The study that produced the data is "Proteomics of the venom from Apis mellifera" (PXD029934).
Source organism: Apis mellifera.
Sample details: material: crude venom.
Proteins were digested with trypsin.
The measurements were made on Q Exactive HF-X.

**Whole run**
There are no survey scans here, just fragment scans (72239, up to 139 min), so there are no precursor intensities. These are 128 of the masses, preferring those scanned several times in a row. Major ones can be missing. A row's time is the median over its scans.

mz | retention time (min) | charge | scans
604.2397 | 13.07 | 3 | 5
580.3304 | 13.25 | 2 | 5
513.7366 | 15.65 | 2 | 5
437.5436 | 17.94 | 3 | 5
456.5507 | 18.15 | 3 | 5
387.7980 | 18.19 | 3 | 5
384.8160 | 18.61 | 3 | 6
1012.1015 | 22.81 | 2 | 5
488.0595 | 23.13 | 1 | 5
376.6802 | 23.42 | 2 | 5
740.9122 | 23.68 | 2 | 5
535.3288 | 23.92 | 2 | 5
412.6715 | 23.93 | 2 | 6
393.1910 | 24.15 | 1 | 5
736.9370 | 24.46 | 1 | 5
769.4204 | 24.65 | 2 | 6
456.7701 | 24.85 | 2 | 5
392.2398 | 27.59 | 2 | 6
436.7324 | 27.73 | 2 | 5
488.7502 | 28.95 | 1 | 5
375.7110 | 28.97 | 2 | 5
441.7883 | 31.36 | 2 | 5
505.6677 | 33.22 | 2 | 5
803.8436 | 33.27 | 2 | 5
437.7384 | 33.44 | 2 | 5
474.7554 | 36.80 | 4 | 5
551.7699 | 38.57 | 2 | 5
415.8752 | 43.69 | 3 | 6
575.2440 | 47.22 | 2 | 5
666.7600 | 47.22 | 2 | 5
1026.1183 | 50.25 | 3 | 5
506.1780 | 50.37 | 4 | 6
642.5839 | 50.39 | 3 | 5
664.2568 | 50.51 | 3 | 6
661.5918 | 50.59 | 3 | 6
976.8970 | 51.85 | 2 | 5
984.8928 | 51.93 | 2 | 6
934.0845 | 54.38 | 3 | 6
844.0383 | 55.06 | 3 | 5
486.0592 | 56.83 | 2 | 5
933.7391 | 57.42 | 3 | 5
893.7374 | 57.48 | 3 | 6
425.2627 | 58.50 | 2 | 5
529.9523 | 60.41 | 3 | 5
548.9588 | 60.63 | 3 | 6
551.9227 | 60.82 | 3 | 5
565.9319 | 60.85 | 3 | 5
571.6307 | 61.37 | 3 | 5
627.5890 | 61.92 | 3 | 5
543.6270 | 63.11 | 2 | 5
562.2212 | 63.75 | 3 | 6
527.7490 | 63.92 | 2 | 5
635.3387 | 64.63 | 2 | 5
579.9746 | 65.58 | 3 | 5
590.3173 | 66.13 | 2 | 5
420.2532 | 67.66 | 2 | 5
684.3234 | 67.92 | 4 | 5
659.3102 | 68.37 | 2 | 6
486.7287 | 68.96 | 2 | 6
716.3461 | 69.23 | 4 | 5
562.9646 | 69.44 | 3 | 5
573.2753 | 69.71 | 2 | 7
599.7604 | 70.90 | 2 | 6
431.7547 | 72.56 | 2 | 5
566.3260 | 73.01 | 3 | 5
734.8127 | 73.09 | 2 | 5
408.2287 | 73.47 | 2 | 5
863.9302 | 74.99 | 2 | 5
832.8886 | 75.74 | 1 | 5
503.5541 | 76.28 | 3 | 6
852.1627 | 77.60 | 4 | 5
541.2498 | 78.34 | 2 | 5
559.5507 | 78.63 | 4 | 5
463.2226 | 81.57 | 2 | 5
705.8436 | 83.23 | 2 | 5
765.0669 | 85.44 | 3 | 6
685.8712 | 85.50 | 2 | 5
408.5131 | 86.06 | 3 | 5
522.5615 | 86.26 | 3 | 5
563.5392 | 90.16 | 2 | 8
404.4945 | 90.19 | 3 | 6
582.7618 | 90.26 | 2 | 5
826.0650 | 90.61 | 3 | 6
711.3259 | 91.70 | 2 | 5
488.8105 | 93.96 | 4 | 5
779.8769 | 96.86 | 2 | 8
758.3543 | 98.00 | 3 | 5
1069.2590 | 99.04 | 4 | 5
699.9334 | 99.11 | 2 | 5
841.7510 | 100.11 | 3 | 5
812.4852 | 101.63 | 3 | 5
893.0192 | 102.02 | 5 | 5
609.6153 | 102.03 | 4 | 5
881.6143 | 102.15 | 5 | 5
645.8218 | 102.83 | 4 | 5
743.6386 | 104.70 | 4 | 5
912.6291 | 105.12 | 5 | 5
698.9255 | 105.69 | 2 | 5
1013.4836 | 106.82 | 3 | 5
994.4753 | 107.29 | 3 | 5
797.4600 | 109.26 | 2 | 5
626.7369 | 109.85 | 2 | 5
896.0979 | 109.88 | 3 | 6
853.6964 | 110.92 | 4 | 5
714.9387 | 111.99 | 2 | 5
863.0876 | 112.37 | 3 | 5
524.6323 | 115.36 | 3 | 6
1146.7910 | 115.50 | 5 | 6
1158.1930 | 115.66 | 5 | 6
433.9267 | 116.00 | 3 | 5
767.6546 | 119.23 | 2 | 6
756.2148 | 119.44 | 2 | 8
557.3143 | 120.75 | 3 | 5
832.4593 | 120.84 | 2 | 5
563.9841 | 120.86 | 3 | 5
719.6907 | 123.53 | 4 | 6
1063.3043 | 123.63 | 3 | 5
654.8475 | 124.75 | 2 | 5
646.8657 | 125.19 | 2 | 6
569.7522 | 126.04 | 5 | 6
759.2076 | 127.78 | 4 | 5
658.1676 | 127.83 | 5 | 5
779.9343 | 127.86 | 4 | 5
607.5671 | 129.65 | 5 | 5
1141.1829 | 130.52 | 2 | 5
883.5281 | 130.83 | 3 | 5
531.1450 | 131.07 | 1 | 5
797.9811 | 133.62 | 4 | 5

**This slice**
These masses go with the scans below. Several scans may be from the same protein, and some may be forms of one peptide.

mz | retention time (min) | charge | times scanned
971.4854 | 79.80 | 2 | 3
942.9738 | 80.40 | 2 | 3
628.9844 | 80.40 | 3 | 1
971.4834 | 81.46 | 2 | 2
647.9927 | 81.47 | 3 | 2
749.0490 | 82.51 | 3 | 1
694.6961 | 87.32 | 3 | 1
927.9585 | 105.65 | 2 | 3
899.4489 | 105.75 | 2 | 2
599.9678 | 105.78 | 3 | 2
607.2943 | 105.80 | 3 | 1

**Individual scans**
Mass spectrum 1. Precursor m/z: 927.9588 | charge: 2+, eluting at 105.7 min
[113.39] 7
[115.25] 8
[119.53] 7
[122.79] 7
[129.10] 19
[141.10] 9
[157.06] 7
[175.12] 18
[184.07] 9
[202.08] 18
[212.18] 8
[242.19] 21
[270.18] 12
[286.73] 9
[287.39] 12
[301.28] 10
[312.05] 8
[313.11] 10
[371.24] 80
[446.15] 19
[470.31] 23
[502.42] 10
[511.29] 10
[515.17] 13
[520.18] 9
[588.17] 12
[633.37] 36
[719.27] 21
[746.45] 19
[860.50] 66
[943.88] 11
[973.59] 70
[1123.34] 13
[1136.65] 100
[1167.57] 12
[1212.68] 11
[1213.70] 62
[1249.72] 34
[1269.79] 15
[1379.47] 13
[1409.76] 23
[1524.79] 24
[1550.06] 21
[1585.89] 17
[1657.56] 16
Best hit: (+57.02)-GSEDC(+57.02)LYINIYVPVR
Estimated confidence: leaning, 65%
Alternatives: -
Source protein: Venom carboxylesterase-6 (B2D0J5), if the peptide is right
Peak labels:
y1+: 175.12
b2-H2O+: 184.07
b2+: 202.08
b3-H2O+: 313.11
y3+: 371.24
b4+: 446.15
y4+: 470.31
b5-H2O+: 588.17
y5+: 633.37
b6+: 719.27
y6+: 746.45
y7+: 860.50
y8+: 973.59
y9+: 1136.65
y10+: 1249.72
y11+: 1409.76
y12+: 1524.79

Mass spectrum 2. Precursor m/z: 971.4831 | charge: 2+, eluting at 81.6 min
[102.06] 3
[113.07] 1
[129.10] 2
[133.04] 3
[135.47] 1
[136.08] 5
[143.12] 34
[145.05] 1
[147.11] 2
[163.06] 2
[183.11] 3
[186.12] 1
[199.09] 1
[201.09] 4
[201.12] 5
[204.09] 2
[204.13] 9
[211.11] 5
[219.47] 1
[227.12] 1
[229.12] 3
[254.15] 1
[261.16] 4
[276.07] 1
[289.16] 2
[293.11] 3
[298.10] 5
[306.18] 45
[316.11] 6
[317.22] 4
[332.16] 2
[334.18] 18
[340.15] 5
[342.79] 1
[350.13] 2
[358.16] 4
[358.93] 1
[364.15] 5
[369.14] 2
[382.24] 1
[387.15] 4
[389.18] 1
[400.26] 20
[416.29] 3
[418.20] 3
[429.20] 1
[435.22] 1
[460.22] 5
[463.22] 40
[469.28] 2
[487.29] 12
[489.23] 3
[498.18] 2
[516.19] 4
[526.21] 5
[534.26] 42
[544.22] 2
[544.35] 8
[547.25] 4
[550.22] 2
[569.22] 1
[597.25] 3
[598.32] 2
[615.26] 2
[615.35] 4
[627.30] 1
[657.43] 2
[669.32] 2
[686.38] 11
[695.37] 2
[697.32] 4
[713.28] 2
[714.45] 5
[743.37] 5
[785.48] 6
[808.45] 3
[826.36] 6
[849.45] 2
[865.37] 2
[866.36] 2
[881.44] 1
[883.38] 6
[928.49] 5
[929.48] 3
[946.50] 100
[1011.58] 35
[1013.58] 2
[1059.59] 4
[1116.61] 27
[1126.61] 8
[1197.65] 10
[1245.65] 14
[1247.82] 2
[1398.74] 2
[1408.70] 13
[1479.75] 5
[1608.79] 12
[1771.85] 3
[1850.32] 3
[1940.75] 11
Best hit: (+57.02)-LYEAYEGIPYAQSPVGK
Estimated confidence: fairly confident, 90%
Alternatives: -
Source protein: Venom carboxylesterase-6 (B2D0J5)
Peak labels:
immonium E: 102.06
y1-H2O+: 129.10
immonium Y: 136.08
a1+: 143.12
y1+: 147.11
y2-H2O+: 186.12
int. EA: 201.09
y2+: 204.13
int. PVG: 254.15
int. YE: 293.11
a2+: 306.18
int. PYA: 332.16
b2+: 334.18
int. YEG: 350.13
int. YEA: 364.15
y4-H2O+: 382.24
y4+: 400.26
a3+: 435.22
int. PYAQ: 460.22
b3+: 463.22
y5-H2O+: 469.28
y5+: 487.29
b4+: 534.26
int. PYAQS: 547.25
y6-NH3+: 598.32
y6+: 615.35
a5+: 669.32
y7+: 686.38
b5+: 697.32
b6+: 826.36
y8+: 849.45
b7-H2O+: 865.37
b7+: 883.38
y9-H2O+: 928.49
y9-NH3+: 929.48
y9+: 946.50
y10+: 1059.59
y11+: 1116.61
y12+: 1245.65
y13+: 1408.70
y14+: 1479.75
y15+: 1608.79
y16+: 1771.85

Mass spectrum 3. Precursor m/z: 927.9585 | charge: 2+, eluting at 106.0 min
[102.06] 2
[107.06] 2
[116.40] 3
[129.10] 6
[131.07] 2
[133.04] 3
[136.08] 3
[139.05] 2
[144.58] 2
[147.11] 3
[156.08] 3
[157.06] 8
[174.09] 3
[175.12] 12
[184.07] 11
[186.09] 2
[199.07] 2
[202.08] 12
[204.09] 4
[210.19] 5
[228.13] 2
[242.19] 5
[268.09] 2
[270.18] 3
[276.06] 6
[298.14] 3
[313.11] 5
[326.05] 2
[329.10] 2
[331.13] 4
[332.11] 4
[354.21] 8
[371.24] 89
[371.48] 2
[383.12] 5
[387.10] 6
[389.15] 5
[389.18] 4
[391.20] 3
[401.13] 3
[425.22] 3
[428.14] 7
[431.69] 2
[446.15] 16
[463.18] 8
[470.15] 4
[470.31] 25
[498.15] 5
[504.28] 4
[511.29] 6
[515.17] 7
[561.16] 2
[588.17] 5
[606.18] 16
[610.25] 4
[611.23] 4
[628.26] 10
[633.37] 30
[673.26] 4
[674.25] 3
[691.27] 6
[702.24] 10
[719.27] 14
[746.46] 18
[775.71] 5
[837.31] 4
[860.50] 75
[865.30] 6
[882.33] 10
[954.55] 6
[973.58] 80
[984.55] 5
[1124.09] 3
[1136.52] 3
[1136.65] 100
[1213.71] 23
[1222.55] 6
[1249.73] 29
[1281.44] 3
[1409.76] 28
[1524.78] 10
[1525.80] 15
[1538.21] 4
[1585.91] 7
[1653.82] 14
Best hit: (+57.02)-GSEDC(+57.02)LYINIYVPVR
Estimated confidence: tentative, 55%
Alternatives: -
Source protein: Venom carboxylesterase-6 (B2D0J5), if the peptide is right
Peak labels:
immonium C(cam): 133.04
immonium Y: 136.08
a2+: 174.09
y1+: 175.12
b2-H2O+: 184.07
b2+: 202.08
int. IN: 228.13
int. DC(+57.02): 276.06
b3-H2O+: 313.11
b3+: 331.13
int. SED: 332.11
y3-NH3+: 354.21
y3+: 371.24
int. DC(+57.02)L: 389.15
int. YIN: 391.20
b4-H2O+: 428.14
b4+: 446.15
y4+: 470.31
int. LYIN: 504.28
b5-H2O+: 588.17
b5+: 606.18
y5+: 633.37
a6+: 691.27
b6+: 719.27
y6+: 746.46
y7+: 860.50
b7+: 882.33
y8+: 973.58
y9+: 1136.65
b10+: 1222.55
y10+: 1249.73
y11+: 1409.76
y12+: 1524.78
y13+: 1653.82

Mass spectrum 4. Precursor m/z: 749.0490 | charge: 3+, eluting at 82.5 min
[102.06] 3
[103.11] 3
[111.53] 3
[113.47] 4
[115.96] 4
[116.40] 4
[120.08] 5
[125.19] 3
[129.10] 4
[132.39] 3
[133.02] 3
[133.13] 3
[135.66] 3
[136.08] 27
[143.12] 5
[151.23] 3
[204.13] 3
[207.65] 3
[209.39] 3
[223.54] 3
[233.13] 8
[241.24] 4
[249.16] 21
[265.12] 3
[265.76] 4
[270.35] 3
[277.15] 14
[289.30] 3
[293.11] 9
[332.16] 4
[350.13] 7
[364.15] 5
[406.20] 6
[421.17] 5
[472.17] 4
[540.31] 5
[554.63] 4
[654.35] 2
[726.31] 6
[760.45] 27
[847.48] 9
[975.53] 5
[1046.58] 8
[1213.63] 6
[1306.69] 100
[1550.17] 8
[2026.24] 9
Best hit: LYEAYEGIPYAQSPVGK(+57.02)FR
Estimated confidence: doubtful, 35%
Alternatives: -
Source protein: Venom carboxylesterase-6 (B2D0J5), if the peptide is right
Peak labels:
immonium E: 102.06
immonium F: 120.08
immonium Y: 136.08
a2+: 249.16
int. YE-CO: 265.12
b2+: 277.15
int. YE: 293.11
int. PYA: 332.16
int. YEG: 350.13
int. YEA: 364.15
b3+: 406.20
int. AYEG: 421.17
y6+: 760.45
y7+: 847.48
y8+: 975.53
y9+: 1046.58
y11+: 1306.69

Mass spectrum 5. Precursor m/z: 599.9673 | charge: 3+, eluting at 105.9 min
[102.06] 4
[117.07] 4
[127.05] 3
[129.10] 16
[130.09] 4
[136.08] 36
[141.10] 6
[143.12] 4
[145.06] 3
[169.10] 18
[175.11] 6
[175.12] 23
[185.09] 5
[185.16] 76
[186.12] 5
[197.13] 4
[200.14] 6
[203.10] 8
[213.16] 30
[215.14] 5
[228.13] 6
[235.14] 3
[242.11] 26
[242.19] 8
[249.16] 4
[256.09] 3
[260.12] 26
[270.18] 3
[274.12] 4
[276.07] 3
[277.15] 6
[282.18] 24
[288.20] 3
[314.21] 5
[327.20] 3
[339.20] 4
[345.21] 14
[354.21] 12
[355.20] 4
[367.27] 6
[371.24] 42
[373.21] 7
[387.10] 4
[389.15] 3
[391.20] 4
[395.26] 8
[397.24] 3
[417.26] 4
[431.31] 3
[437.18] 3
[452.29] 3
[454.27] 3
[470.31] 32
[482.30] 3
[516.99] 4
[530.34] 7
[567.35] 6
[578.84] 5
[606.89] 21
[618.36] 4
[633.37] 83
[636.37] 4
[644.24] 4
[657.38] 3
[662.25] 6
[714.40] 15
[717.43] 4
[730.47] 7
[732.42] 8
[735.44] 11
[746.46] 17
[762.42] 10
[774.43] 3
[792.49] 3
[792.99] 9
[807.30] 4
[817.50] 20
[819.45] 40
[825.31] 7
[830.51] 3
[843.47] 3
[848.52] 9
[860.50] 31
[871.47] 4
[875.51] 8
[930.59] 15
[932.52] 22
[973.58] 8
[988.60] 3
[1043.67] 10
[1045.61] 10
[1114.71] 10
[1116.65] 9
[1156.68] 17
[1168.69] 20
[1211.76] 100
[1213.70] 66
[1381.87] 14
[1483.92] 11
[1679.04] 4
Best hit: GSEDC(+57.02)LYINIYVPVR
Estimated confidence: confident, 99%
Alternatives: -
Source protein: Venom carboxylesterase-6 (B2D0J5)
Peak labels:
immonium E: 102.06
a2+: 117.07
b2-H2O+: 127.05
immonium Y: 136.08
b2+: 145.06
y1+: 175.12
y3++: 186.12
b3-H2O+: 256.09
y3-NH3+: 354.21
y3+: 371.24
int. DC(+57.02)L: 389.15
int. YIN: 391.20
int. C(+57.02)LY: 437.18
y4+: 470.31
y5+: 633.37
b6-H2O+: 644.24
b6+: 662.25
y6+: 746.46
b7-H2O+: 807.30
b7+: 825.31
y7-NH3+: 843.47
y7+: 860.50
y8+: 973.58

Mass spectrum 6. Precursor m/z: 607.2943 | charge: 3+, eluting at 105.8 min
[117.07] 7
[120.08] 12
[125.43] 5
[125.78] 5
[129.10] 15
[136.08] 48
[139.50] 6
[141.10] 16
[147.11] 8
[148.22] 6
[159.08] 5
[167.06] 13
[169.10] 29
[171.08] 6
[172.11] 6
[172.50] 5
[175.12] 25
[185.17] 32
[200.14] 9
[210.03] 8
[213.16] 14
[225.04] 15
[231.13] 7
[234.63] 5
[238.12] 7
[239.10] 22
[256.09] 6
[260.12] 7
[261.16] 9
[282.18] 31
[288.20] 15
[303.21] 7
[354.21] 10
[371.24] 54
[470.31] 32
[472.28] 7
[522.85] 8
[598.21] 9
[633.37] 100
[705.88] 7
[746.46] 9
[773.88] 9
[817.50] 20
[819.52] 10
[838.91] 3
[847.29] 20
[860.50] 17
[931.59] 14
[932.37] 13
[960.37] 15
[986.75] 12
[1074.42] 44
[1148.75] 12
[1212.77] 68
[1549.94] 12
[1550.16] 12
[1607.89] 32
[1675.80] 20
Against scan 5, the neutral mass is about 21.98 Da heavier. Recurring here: that scan's y1+, y3+, y4+, y5+, y6+ and y7+. Moved by the same mass: scan 5's b7+ to 847.29.
Best hit: GSEDC(+57.02)LYINIYVPVR and a sodium ion in place of a proton (+21.982 Da), position not fixed by the fragments
Estimated confidence: fairly confident, 90%
Alternatives: -
Source protein: Venom carboxylesterase-6 (B2D0J5)
Peak labels:
a2+: 117.07
immonium Y: 136.08
y1+: 175.12
b3-H2O+: 256.09
y3-NH3+: 354.21
y3+: 371.24
y4+: 470.31
y5+: 633.37
y6+: 746.46
y12++: 773.88
b7+: 847.29
y7+: 860.50
b8+: 960.37
b9+: 1074.42
y13+: 1675.80

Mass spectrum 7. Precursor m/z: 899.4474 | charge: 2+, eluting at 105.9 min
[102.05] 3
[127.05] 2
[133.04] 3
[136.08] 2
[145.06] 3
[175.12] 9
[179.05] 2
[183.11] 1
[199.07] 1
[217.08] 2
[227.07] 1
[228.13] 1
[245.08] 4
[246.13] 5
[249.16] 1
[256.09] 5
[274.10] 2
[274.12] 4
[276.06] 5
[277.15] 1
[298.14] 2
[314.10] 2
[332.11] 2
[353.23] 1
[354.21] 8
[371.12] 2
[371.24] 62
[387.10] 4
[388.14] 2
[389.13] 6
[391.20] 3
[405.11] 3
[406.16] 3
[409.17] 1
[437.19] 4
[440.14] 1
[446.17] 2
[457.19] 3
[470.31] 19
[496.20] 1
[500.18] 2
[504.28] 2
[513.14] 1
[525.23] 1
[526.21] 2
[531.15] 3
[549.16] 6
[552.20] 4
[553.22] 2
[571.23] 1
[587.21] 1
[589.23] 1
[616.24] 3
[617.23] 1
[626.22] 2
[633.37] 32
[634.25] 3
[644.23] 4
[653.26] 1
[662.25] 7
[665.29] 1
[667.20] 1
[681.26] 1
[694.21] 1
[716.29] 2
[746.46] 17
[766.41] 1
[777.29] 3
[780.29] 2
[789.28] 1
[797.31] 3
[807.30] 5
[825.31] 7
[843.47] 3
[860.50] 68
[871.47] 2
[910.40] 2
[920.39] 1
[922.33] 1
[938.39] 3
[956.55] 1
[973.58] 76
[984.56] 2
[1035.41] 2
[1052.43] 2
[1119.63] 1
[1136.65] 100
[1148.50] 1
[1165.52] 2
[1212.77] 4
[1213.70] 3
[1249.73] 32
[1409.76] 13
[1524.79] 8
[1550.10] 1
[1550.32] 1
Same neutral mass as scan 5, at another charge and at about the same time. Shared peaks include scan 5's b7+, y1+, y3+, y4+, y5+, y6+, y7+ and y8+.
Best hit: GSEDC(+57.02)LYINIYVPVR
Estimated confidence: confident, 99%
Alternatives: -
Source protein: Venom carboxylesterase-6 (B2D0J5)
Peak labels:
immonium E: 102.05
b2-H2O+: 127.05
immonium C(cam): 133.04
immonium Y: 136.08
b2+: 145.06
y1+: 175.12
int. SE-H2O: 199.07
int. SE: 217.08
int. ED-H2O: 227.07
int. IN: 228.13
int. ED: 245.08
int. C(+57.02)L-CO: 246.13
int. LY-CO: 249.16
b3-H2O+: 256.09
b3+: 274.10
int. C(+57.02)L: 274.12
int. DC(+57.02): 276.06
int. LY: 277.15
int. SED-H2O: 314.10
int. SED: 332.11
y3-H2O+: 353.23
y3-NH3+: 354.21
b4-H2O+: 371.12
y3+: 371.24
int. EDC(+57.02)-H2O: 387.10
int. YIN: 391.20
int. EDC(+57.02): 405.11
int. C(+57.02)LY: 437.19
y4+: 470.31
int. LYIN: 504.28
b5-H2O+: 531.15
b5+: 549.16
y5+: 633.37
a6+: 634.25
b6-H2O+: 644.23
b6+: 662.25
y6+: 746.46
a7+: 797.31
b7-H2O+: 807.30
b7+: 825.31
y7-NH3+: 843.47
y7+: 860.50
a8+: 910.40
b8-H2O+: 920.39
b8+: 938.39
y8-NH3+: 956.55
y8+: 973.58
b9-NH3+: 1035.41
b9+: 1052.43
y9-NH3+: 1119.63
y9+: 1136.65
b10-NH3+: 1148.50
b10+: 1165.52
y10+: 1249.73
y11+: 1409.76
y12+: 1524.79

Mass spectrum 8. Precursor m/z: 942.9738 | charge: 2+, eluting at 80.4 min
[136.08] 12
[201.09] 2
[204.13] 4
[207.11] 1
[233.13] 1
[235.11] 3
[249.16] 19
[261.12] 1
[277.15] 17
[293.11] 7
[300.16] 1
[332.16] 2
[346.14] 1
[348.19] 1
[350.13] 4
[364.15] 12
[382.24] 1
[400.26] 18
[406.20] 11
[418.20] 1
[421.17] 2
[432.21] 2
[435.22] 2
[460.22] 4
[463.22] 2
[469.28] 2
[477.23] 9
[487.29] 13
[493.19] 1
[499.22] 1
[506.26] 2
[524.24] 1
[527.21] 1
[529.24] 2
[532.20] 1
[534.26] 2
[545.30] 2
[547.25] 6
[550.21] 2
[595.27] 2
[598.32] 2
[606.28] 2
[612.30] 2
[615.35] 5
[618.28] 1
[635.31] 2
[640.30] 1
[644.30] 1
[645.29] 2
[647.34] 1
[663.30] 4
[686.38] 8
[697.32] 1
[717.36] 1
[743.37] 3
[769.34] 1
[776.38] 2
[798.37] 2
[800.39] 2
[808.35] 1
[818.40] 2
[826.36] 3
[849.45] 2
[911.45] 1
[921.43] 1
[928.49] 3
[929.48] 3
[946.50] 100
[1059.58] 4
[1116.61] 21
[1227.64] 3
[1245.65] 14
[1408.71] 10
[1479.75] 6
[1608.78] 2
Compared with scan 2, the neutral mass is about 57.02 Da lighter. Shared peaks include scan 2's y8+, y9+, y10+, y11+, y12+, y13+, y14+ and y15+. Moved by the same mass: scan 2's b2+ to 277.15, b3+ to 406.20, b4+ to 477.23, b5+ to 640.30, b6+ to 769.34.
Best hit: LYEAYEGIPYAQSPVGK
Estimated confidence: confident, 99%
Alternatives: -
Source protein: Venom carboxylesterase-6 (B2D0J5)
Peak labels:
immonium Y: 136.08
int. EA: 201.09
y2+: 204.13
int. AY-CO: 207.11
int. PY-CO: 233.13
int. AY: 235.11
a2+: 249.16
int. PY: 261.12
b2+: 277.15
int. YE: 293.11
int. EGI: 300.16
int. PYA: 332.16
int. YEA-H2O: 346.14
int. YEG: 350.13
int. YEA: 364.15
y4-H2O+: 382.24
y4+: 400.26
b3+: 406.20
int. AYEG: 421.17
int. PYAQ: 460.22
int. YEGI: 463.22
y5-H2O+: 469.28
b4+: 477.23
y5+: 487.29
int. EAYE: 493.19
int. YEAY: 527.21
int. PYAQS: 547.25
y6-NH3+: 598.32
a5+: 612.30
y6+: 615.35
b5+: 640.30
int. PYAQSP: 644.30
y7+: 686.38
b6+: 769.34
a7+: 798.37
b7-H2O+: 808.35
b7+: 826.36
y8+: 849.45
b8-H2O+: 921.43
y9-H2O+: 928.49
y9-NH3+: 929.48
y9+: 946.50
y10+: 1059.58
y11+: 1116.61
y12-H2O+: 1227.64
y12+: 1245.65
y13+: 1408.71
y14+: 1479.75
y15+: 1608.78

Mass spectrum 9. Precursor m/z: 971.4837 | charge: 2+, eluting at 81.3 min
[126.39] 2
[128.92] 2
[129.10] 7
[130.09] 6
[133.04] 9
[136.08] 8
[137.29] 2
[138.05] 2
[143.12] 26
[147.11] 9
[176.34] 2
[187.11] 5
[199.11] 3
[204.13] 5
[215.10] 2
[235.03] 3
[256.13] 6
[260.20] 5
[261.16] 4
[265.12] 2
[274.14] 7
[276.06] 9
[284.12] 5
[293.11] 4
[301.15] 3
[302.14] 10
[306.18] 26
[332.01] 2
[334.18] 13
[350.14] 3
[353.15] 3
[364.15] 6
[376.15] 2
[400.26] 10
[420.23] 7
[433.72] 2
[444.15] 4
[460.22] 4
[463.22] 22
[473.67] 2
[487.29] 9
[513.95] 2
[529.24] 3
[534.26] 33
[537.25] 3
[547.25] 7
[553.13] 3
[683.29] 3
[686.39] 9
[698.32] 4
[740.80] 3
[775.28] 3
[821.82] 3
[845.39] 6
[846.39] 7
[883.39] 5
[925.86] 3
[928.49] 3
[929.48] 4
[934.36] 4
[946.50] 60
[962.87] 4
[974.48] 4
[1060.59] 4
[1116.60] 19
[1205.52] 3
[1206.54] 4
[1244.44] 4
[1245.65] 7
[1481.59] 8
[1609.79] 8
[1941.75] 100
Same precursor as scan 2 and at about the same time. The peaks in common include scan 2's y1+, y2+, y4+, y5+, y7+, y9+, y11+ and y12+.
Best hit: (+57.02)-LYEAYEGIPYAQSPVGK
Estimated confidence: leaning, 75%
Alternatives: -
Source protein: Venom carboxylesterase-6 (B2D0J5), if the peptide is right
Peak labels:
y1-H2O+: 129.10
y1-NH3+: 130.09
immonium Y: 136.08
a1+: 143.12
y1+: 147.11
y2-NH3+: 187.11
y2+: 204.13
int. YE-CO: 265.12
int. YE: 293.11
a2+: 306.18
b2+: 334.18
int. YEG: 350.14
int. YEA: 364.15
y4+: 400.26
int. PYAQ: 460.22
b3+: 463.22
y5+: 487.29
b4+: 534.26
int. PYAQS: 547.25
y7+: 686.39
b7+: 883.39
y9-H2O+: 928.49
y9-NH3+: 929.48
y9+: 946.50
y11+: 1116.60
y12+: 1245.65

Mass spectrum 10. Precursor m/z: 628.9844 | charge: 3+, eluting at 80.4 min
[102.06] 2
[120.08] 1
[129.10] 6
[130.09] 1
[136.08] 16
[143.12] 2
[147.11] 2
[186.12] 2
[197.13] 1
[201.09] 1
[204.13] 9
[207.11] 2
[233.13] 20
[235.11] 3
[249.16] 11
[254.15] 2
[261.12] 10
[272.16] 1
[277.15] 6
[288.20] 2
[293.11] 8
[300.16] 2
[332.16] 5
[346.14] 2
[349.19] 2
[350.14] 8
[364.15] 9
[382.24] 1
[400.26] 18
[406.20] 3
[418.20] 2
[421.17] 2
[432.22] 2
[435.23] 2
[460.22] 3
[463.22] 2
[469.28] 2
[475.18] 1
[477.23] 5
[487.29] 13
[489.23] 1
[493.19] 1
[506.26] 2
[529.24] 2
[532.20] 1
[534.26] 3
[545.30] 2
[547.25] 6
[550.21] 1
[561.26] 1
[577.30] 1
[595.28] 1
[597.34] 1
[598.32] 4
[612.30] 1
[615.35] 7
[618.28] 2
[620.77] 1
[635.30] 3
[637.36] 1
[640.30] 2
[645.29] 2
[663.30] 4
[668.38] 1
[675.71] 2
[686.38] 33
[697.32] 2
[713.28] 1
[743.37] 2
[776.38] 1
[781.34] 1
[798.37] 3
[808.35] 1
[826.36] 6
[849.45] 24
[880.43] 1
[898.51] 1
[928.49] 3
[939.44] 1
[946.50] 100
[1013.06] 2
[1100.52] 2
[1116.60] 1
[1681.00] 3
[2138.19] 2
The same neutral mass as scan 8, at another charge and at about the same time. Recurring here: that scan's y2+, y4+, y5+, y6+, y7+, y8+, y9+ and y11+.
Best hit: LYEAYEGIPYAQSPVGK
Estimated confidence: confident, 99%
Alternatives: -
Source protein: Venom carboxylesterase-6 (B2D0J5)
Peak labels:
immonium E: 102.06
y1-H2O+: 129.10
y1-NH3+: 130.09
immonium Y: 136.08
y1+: 147.11
y2-H2O+: 186.12
int. PV: 197.13
int. EA: 201.09
y2+: 204.13
int. AY-CO: 207.11
int. PY-CO: 233.13
int. AY: 235.11
a2+: 249.16
int. PVG: 254.15
int. PY: 261.12
b2+: 277.15
int. YE: 293.11
int. EGI: 300.16
int. PYA: 332.16
int. YEA-H2O: 346.14
int. YEG: 350.14
int. YEA: 364.15
y4-H2O+: 382.24
y4+: 400.26
b3+: 406.20
int. AYEG: 421.17
int. PYAQ: 460.22
int. YEGI: 463.22
y5-H2O+: 469.28
b4+: 477.23
y5+: 487.29
int. EAYE: 493.19
int. PYAQS: 547.25
y6-H2O+: 597.34
y6-NH3+: 598.32
a5+: 612.30
y6+: 615.35
b5+: 640.30
y7-H2O+: 668.38
y7+: 686.38
a7+: 798.37
b7-H2O+: 808.35
b7+: 826.36
y8+: 849.45
y9-H2O+: 928.49
b8+: 939.44
y9+: 946.50
y11+: 1116.60

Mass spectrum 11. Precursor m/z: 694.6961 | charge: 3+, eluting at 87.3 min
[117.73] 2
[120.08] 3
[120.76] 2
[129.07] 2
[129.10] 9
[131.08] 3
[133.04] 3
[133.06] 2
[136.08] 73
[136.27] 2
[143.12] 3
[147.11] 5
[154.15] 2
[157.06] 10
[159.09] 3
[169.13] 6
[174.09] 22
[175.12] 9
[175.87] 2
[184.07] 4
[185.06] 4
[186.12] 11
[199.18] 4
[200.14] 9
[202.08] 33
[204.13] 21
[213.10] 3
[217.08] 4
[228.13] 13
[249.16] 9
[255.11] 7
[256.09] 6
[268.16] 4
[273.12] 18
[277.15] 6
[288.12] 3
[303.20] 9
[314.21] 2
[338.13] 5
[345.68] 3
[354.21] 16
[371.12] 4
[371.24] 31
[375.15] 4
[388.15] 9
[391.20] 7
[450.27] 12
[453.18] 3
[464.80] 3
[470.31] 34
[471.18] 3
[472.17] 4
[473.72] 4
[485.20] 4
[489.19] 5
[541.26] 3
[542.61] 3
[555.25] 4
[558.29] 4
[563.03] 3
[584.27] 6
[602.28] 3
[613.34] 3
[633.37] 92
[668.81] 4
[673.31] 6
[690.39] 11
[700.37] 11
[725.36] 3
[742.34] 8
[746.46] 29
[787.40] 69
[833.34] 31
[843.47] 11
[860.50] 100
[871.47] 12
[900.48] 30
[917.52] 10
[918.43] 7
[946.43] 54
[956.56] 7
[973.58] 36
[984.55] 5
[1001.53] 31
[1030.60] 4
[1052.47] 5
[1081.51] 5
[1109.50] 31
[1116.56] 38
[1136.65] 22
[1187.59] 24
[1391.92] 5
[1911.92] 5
Best hit: VK(+57.02)GSEDC(+57.02)LYINIYVPVR
Estimated confidence: tentative, 50%
Alternatives: VKGSE(+57.02)DC(+57.02)LYINIYVPVR, doubtful, 10%; (+57.02)-VKGSEDC(+57.02)LYINIYVPVR, doubtful, 10%
Source protein: Venom carboxylesterase-6 (B2D0J5), if the peptide is right
Peak labels (best match):
immonium C(cam): 133.04
immonium Y: 136.08
y1+: 175.12
y3++: 186.12
int. IN-CO: 200.14
int. SE: 217.08
int. IN: 228.13
int. LY-CO: 249.16
b2-NH3+: 268.16
int. LY: 277.15
y3-NH3+: 354.21
y3+: 371.24
int. YIN: 391.20
y4+: 470.31
b8++: 473.72
b5-NH3+: 541.26
b9++: 555.25
b5+: 558.29
y5+: 633.37
b11++: 668.81
b6+: 673.31
b12++: 725.36
y6+: 746.46
b7+: 833.34
y7-NH3+: 843.47
y7+: 860.50
a8+: 918.43
b8+: 946.43
y8-NH3+: 956.56
y8+: 973.58
b9+: 1109.50
y9+: 1136.65

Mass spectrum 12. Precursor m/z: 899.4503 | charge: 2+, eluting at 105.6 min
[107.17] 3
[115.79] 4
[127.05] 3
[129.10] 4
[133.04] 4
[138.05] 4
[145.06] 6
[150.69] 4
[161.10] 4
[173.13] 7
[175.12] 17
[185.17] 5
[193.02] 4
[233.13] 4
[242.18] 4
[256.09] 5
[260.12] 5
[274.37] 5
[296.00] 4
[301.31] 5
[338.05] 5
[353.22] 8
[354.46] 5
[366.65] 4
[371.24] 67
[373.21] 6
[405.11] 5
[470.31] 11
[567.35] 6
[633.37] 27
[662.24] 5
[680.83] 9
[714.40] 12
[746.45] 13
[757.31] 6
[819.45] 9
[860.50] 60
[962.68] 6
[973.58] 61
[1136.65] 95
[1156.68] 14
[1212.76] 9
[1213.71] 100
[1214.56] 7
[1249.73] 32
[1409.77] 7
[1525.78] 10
The same precursor as scan 7 and at about the same time. Shared peaks include that scan's y4+, y5+, y6+, y7+, y8+, y9+, y10+ and y11+.
Best hit: GSEDC(+57.02)LYINIYVPVR
Estimated confidence: confident, 99%
Alternatives: -
Source protein: Venom carboxylesterase-6 (B2D0J5)
Peak labels:
b2-H2O+: 127.05
immonium C(cam): 133.04
b2+: 145.06
y1+: 175.12
b3-H2O+: 256.09
y3+: 371.24
int. EDC(+57.02): 405.11
y4+: 470.31
y5+: 633.37
b6+: 662.24
y6+: 746.45
y7+: 860.50
y8+: 973.58
y9+: 1136.65
y10+: 1249.73
y11+: 1409.77

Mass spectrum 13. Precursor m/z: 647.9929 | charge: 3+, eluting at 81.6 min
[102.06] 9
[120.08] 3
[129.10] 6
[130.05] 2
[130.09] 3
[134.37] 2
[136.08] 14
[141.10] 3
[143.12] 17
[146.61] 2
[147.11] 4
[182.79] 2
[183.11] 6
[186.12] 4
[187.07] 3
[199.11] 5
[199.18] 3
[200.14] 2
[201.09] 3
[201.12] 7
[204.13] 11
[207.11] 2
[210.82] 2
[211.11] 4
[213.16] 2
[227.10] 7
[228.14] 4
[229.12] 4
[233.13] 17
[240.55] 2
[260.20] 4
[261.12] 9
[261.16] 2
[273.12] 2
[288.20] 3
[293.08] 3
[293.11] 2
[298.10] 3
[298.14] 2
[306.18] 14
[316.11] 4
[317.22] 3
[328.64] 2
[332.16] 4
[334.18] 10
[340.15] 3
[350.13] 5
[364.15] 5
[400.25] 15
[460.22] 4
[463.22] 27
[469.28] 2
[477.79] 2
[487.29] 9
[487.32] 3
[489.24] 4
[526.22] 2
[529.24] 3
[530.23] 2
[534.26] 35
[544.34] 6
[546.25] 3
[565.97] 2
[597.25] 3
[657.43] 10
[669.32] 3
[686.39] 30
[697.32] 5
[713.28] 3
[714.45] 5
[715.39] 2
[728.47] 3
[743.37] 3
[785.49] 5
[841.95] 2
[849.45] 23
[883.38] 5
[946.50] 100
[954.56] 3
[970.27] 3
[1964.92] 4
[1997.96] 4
Same neutral mass as scan 2, in a different charge state and at about the same time. The peaks in common include scan 2's b7+, y1+, y2+, y4+, y5+, y7+, y8+ and y9+.
Best hit: (+57.02)-LYEAYEGIPYAQSPVGK
Estimated confidence: leaning, 75%
Alternatives: -
Source protein: Venom carboxylesterase-6 (B2D0J5), if the peptide is right
Peak labels:
immonium E: 102.06
y1-H2O+: 129.10
y1-NH3+: 130.09
immonium Y: 136.08
a1+: 143.12
y1+: 147.11
y2-H2O+: 186.12
int. EG: 187.07
int. EA: 201.09
y2+: 204.13
int. PY-CO: 233.13
int. PY: 261.12
int. YE: 293.11
a2+: 306.18
int. PYA: 332.16
b2+: 334.18
int. YEG: 350.13
int. YEA: 364.15
y4+: 400.25
int. PYAQ: 460.22
b3+: 463.22
y5-H2O+: 469.28
y5+: 487.29
b4+: 534.26
a5+: 669.32
y7+: 686.39
b5+: 697.32
y8+: 849.45
b7+: 883.38
y9+: 946.50

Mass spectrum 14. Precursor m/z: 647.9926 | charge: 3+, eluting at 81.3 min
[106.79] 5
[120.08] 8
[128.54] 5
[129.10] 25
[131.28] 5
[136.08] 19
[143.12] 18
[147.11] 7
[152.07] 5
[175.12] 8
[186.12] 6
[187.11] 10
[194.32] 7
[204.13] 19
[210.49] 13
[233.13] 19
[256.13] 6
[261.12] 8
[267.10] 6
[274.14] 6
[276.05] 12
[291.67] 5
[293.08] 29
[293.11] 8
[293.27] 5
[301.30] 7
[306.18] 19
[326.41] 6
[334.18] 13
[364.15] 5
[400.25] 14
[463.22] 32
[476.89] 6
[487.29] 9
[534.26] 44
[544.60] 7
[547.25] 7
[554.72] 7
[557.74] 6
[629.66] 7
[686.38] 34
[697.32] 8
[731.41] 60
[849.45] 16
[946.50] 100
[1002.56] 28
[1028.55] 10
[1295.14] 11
The same neutral mass as scan 2, at another charge and at about the same time. The peaks in common include scan 2's b5+, y1+, y2+, y4+, y5+, y7+, y8+ and y9+.
Best hit: (+57.02)-LYEAYEGIPYAQSPVGK
Estimated confidence: leaning, 75%
Alternatives: -
Source protein: Venom carboxylesterase-6 (B2D0J5), if the peptide is right
Peak labels:
y1-H2O+: 129.10
immonium Y: 136.08
a1+: 143.12
y1+: 147.11
y2-H2O+: 186.12
y2-NH3+: 187.11
y2+: 204.13
int. PY-CO: 233.13
int. PY: 261.12
int. YE: 293.11
a2+: 306.18
b2+: 334.18
int. YEA: 364.15
y4+: 400.25
b3+: 463.22
y5+: 487.29
b4+: 534.26
int. PYAQS: 547.25
y7+: 686.38
b5+: 697.32
y8+: 849.45
y9+: 946.50

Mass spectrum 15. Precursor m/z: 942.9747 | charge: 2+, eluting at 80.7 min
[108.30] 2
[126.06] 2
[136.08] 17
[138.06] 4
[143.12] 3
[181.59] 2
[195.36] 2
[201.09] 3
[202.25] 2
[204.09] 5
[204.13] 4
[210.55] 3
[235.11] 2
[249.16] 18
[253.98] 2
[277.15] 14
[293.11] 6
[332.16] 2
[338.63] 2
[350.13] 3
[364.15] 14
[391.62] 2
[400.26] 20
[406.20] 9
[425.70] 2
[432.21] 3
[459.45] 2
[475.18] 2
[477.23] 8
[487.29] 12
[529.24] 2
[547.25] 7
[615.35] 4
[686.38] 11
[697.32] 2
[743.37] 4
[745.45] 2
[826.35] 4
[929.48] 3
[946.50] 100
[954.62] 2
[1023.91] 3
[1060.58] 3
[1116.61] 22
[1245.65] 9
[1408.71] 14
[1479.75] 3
Same precursor as scan 8 and at about the same time. Recurring here: scan 8's y5+, y6+, y7+, y9+, y11+, y12+, y13+ and y14+.
Best hit: LYEAYEGIPYAQSPVGK
Estimated confidence: confident, 99%
Alternatives: -
Source protein: Venom carboxylesterase-6 (B2D0J5)
Peak labels:
immonium Y: 136.08
int. EA: 201.09
y2+: 204.13
int. AY: 235.11
a2+: 249.16
b2+: 277.15
int. YE: 293.11
int. PYA: 332.16
int. YEG: 350.13
int. YEA: 364.15
y4+: 400.26
b3+: 406.20
b4+: 477.23
y5+: 487.29
int. PYAQS: 547.25
y6+: 615.35
y7+: 686.38
b7+: 826.35
y9+: 946.50
y11+: 1116.61
y12+: 1245.65
y13+: 1408.71
y14+: 1479.75

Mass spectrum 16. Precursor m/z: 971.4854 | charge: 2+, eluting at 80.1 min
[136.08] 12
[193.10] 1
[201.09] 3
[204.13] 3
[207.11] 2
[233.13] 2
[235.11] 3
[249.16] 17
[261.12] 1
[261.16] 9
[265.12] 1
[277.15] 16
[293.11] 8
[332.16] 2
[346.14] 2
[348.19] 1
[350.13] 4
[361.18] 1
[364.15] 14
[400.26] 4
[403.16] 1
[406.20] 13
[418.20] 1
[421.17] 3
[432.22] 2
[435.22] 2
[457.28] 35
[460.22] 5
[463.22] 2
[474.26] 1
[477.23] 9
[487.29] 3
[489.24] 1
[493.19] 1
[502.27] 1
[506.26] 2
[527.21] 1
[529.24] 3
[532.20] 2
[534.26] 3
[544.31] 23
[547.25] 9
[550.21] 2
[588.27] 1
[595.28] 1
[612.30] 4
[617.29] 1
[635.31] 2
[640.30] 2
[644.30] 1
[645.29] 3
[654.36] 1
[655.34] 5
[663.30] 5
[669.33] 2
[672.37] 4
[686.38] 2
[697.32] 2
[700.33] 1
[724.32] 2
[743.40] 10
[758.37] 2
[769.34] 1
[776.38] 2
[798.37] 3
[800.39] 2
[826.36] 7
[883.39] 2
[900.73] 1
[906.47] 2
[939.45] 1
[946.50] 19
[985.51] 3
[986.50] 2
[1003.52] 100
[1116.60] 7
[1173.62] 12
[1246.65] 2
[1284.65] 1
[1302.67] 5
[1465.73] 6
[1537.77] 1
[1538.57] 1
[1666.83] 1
Best hit: no reliable match

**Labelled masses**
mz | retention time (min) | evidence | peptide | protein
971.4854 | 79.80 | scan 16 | unlabelled | -
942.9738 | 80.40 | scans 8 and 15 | LYEAYEGIPYAQSPVGK | Venom carboxylesterase-6 (B2D0J5)
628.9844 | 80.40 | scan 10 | LYEAYEGIPYAQSPVGK | Venom carboxylesterase-6 (B2D0J5)
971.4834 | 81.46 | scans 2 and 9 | (+57.02)-LYEAYEGIPYAQSPVGK | Venom carboxylesterase-6 (B2D0J5)
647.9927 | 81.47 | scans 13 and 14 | (+57.02)-LYEAYEGIPYAQSPVGK (uncertain) | Venom carboxylesterase-6 (B2D0J5), if the peptide is right
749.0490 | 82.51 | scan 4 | LYEAYEGIPYAQSPVGK(+57.02)FR (only a guess) | Venom carboxylesterase-6 (B2D0J5), if the peptide is right
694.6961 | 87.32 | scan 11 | VK(+57.02)GSEDC(+57.02)LYINIYVPVR (only a guess) | Venom carboxylesterase-6 (B2D0J5), if the peptide is right
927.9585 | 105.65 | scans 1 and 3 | (+57.02)-GSEDC(+57.02)LYINIYVPVR (uncertain) | Venom carboxylesterase-6 (B2D0J5), if the peptide is right
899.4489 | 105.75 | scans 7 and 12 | GSEDC(+57.02)LYINIYVPVR | Venom carboxylesterase-6 (B2D0J5)
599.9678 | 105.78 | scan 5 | GSEDC(+57.02)LYINIYVPVR | Venom carboxylesterase-6 (B2D0J5)
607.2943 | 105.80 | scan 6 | GSEDC(+57.02)LYINIYVPVR, carrying a sodium ion in place of a proton (+21.982 Da) at an undetermined site | Venom carboxylesterase-6 (B2D0J5)

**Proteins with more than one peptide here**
- Scans 2, 5, 6, 7, 8, 10, 12 and 15: 2 peptides of Venom carboxylesterase-6 (B2D0J5). These scans cover residues 47-63 and 104-118 of its 557 residues. Scans 1, 3, 4, 9, 11, 13 and 14 may belong here too.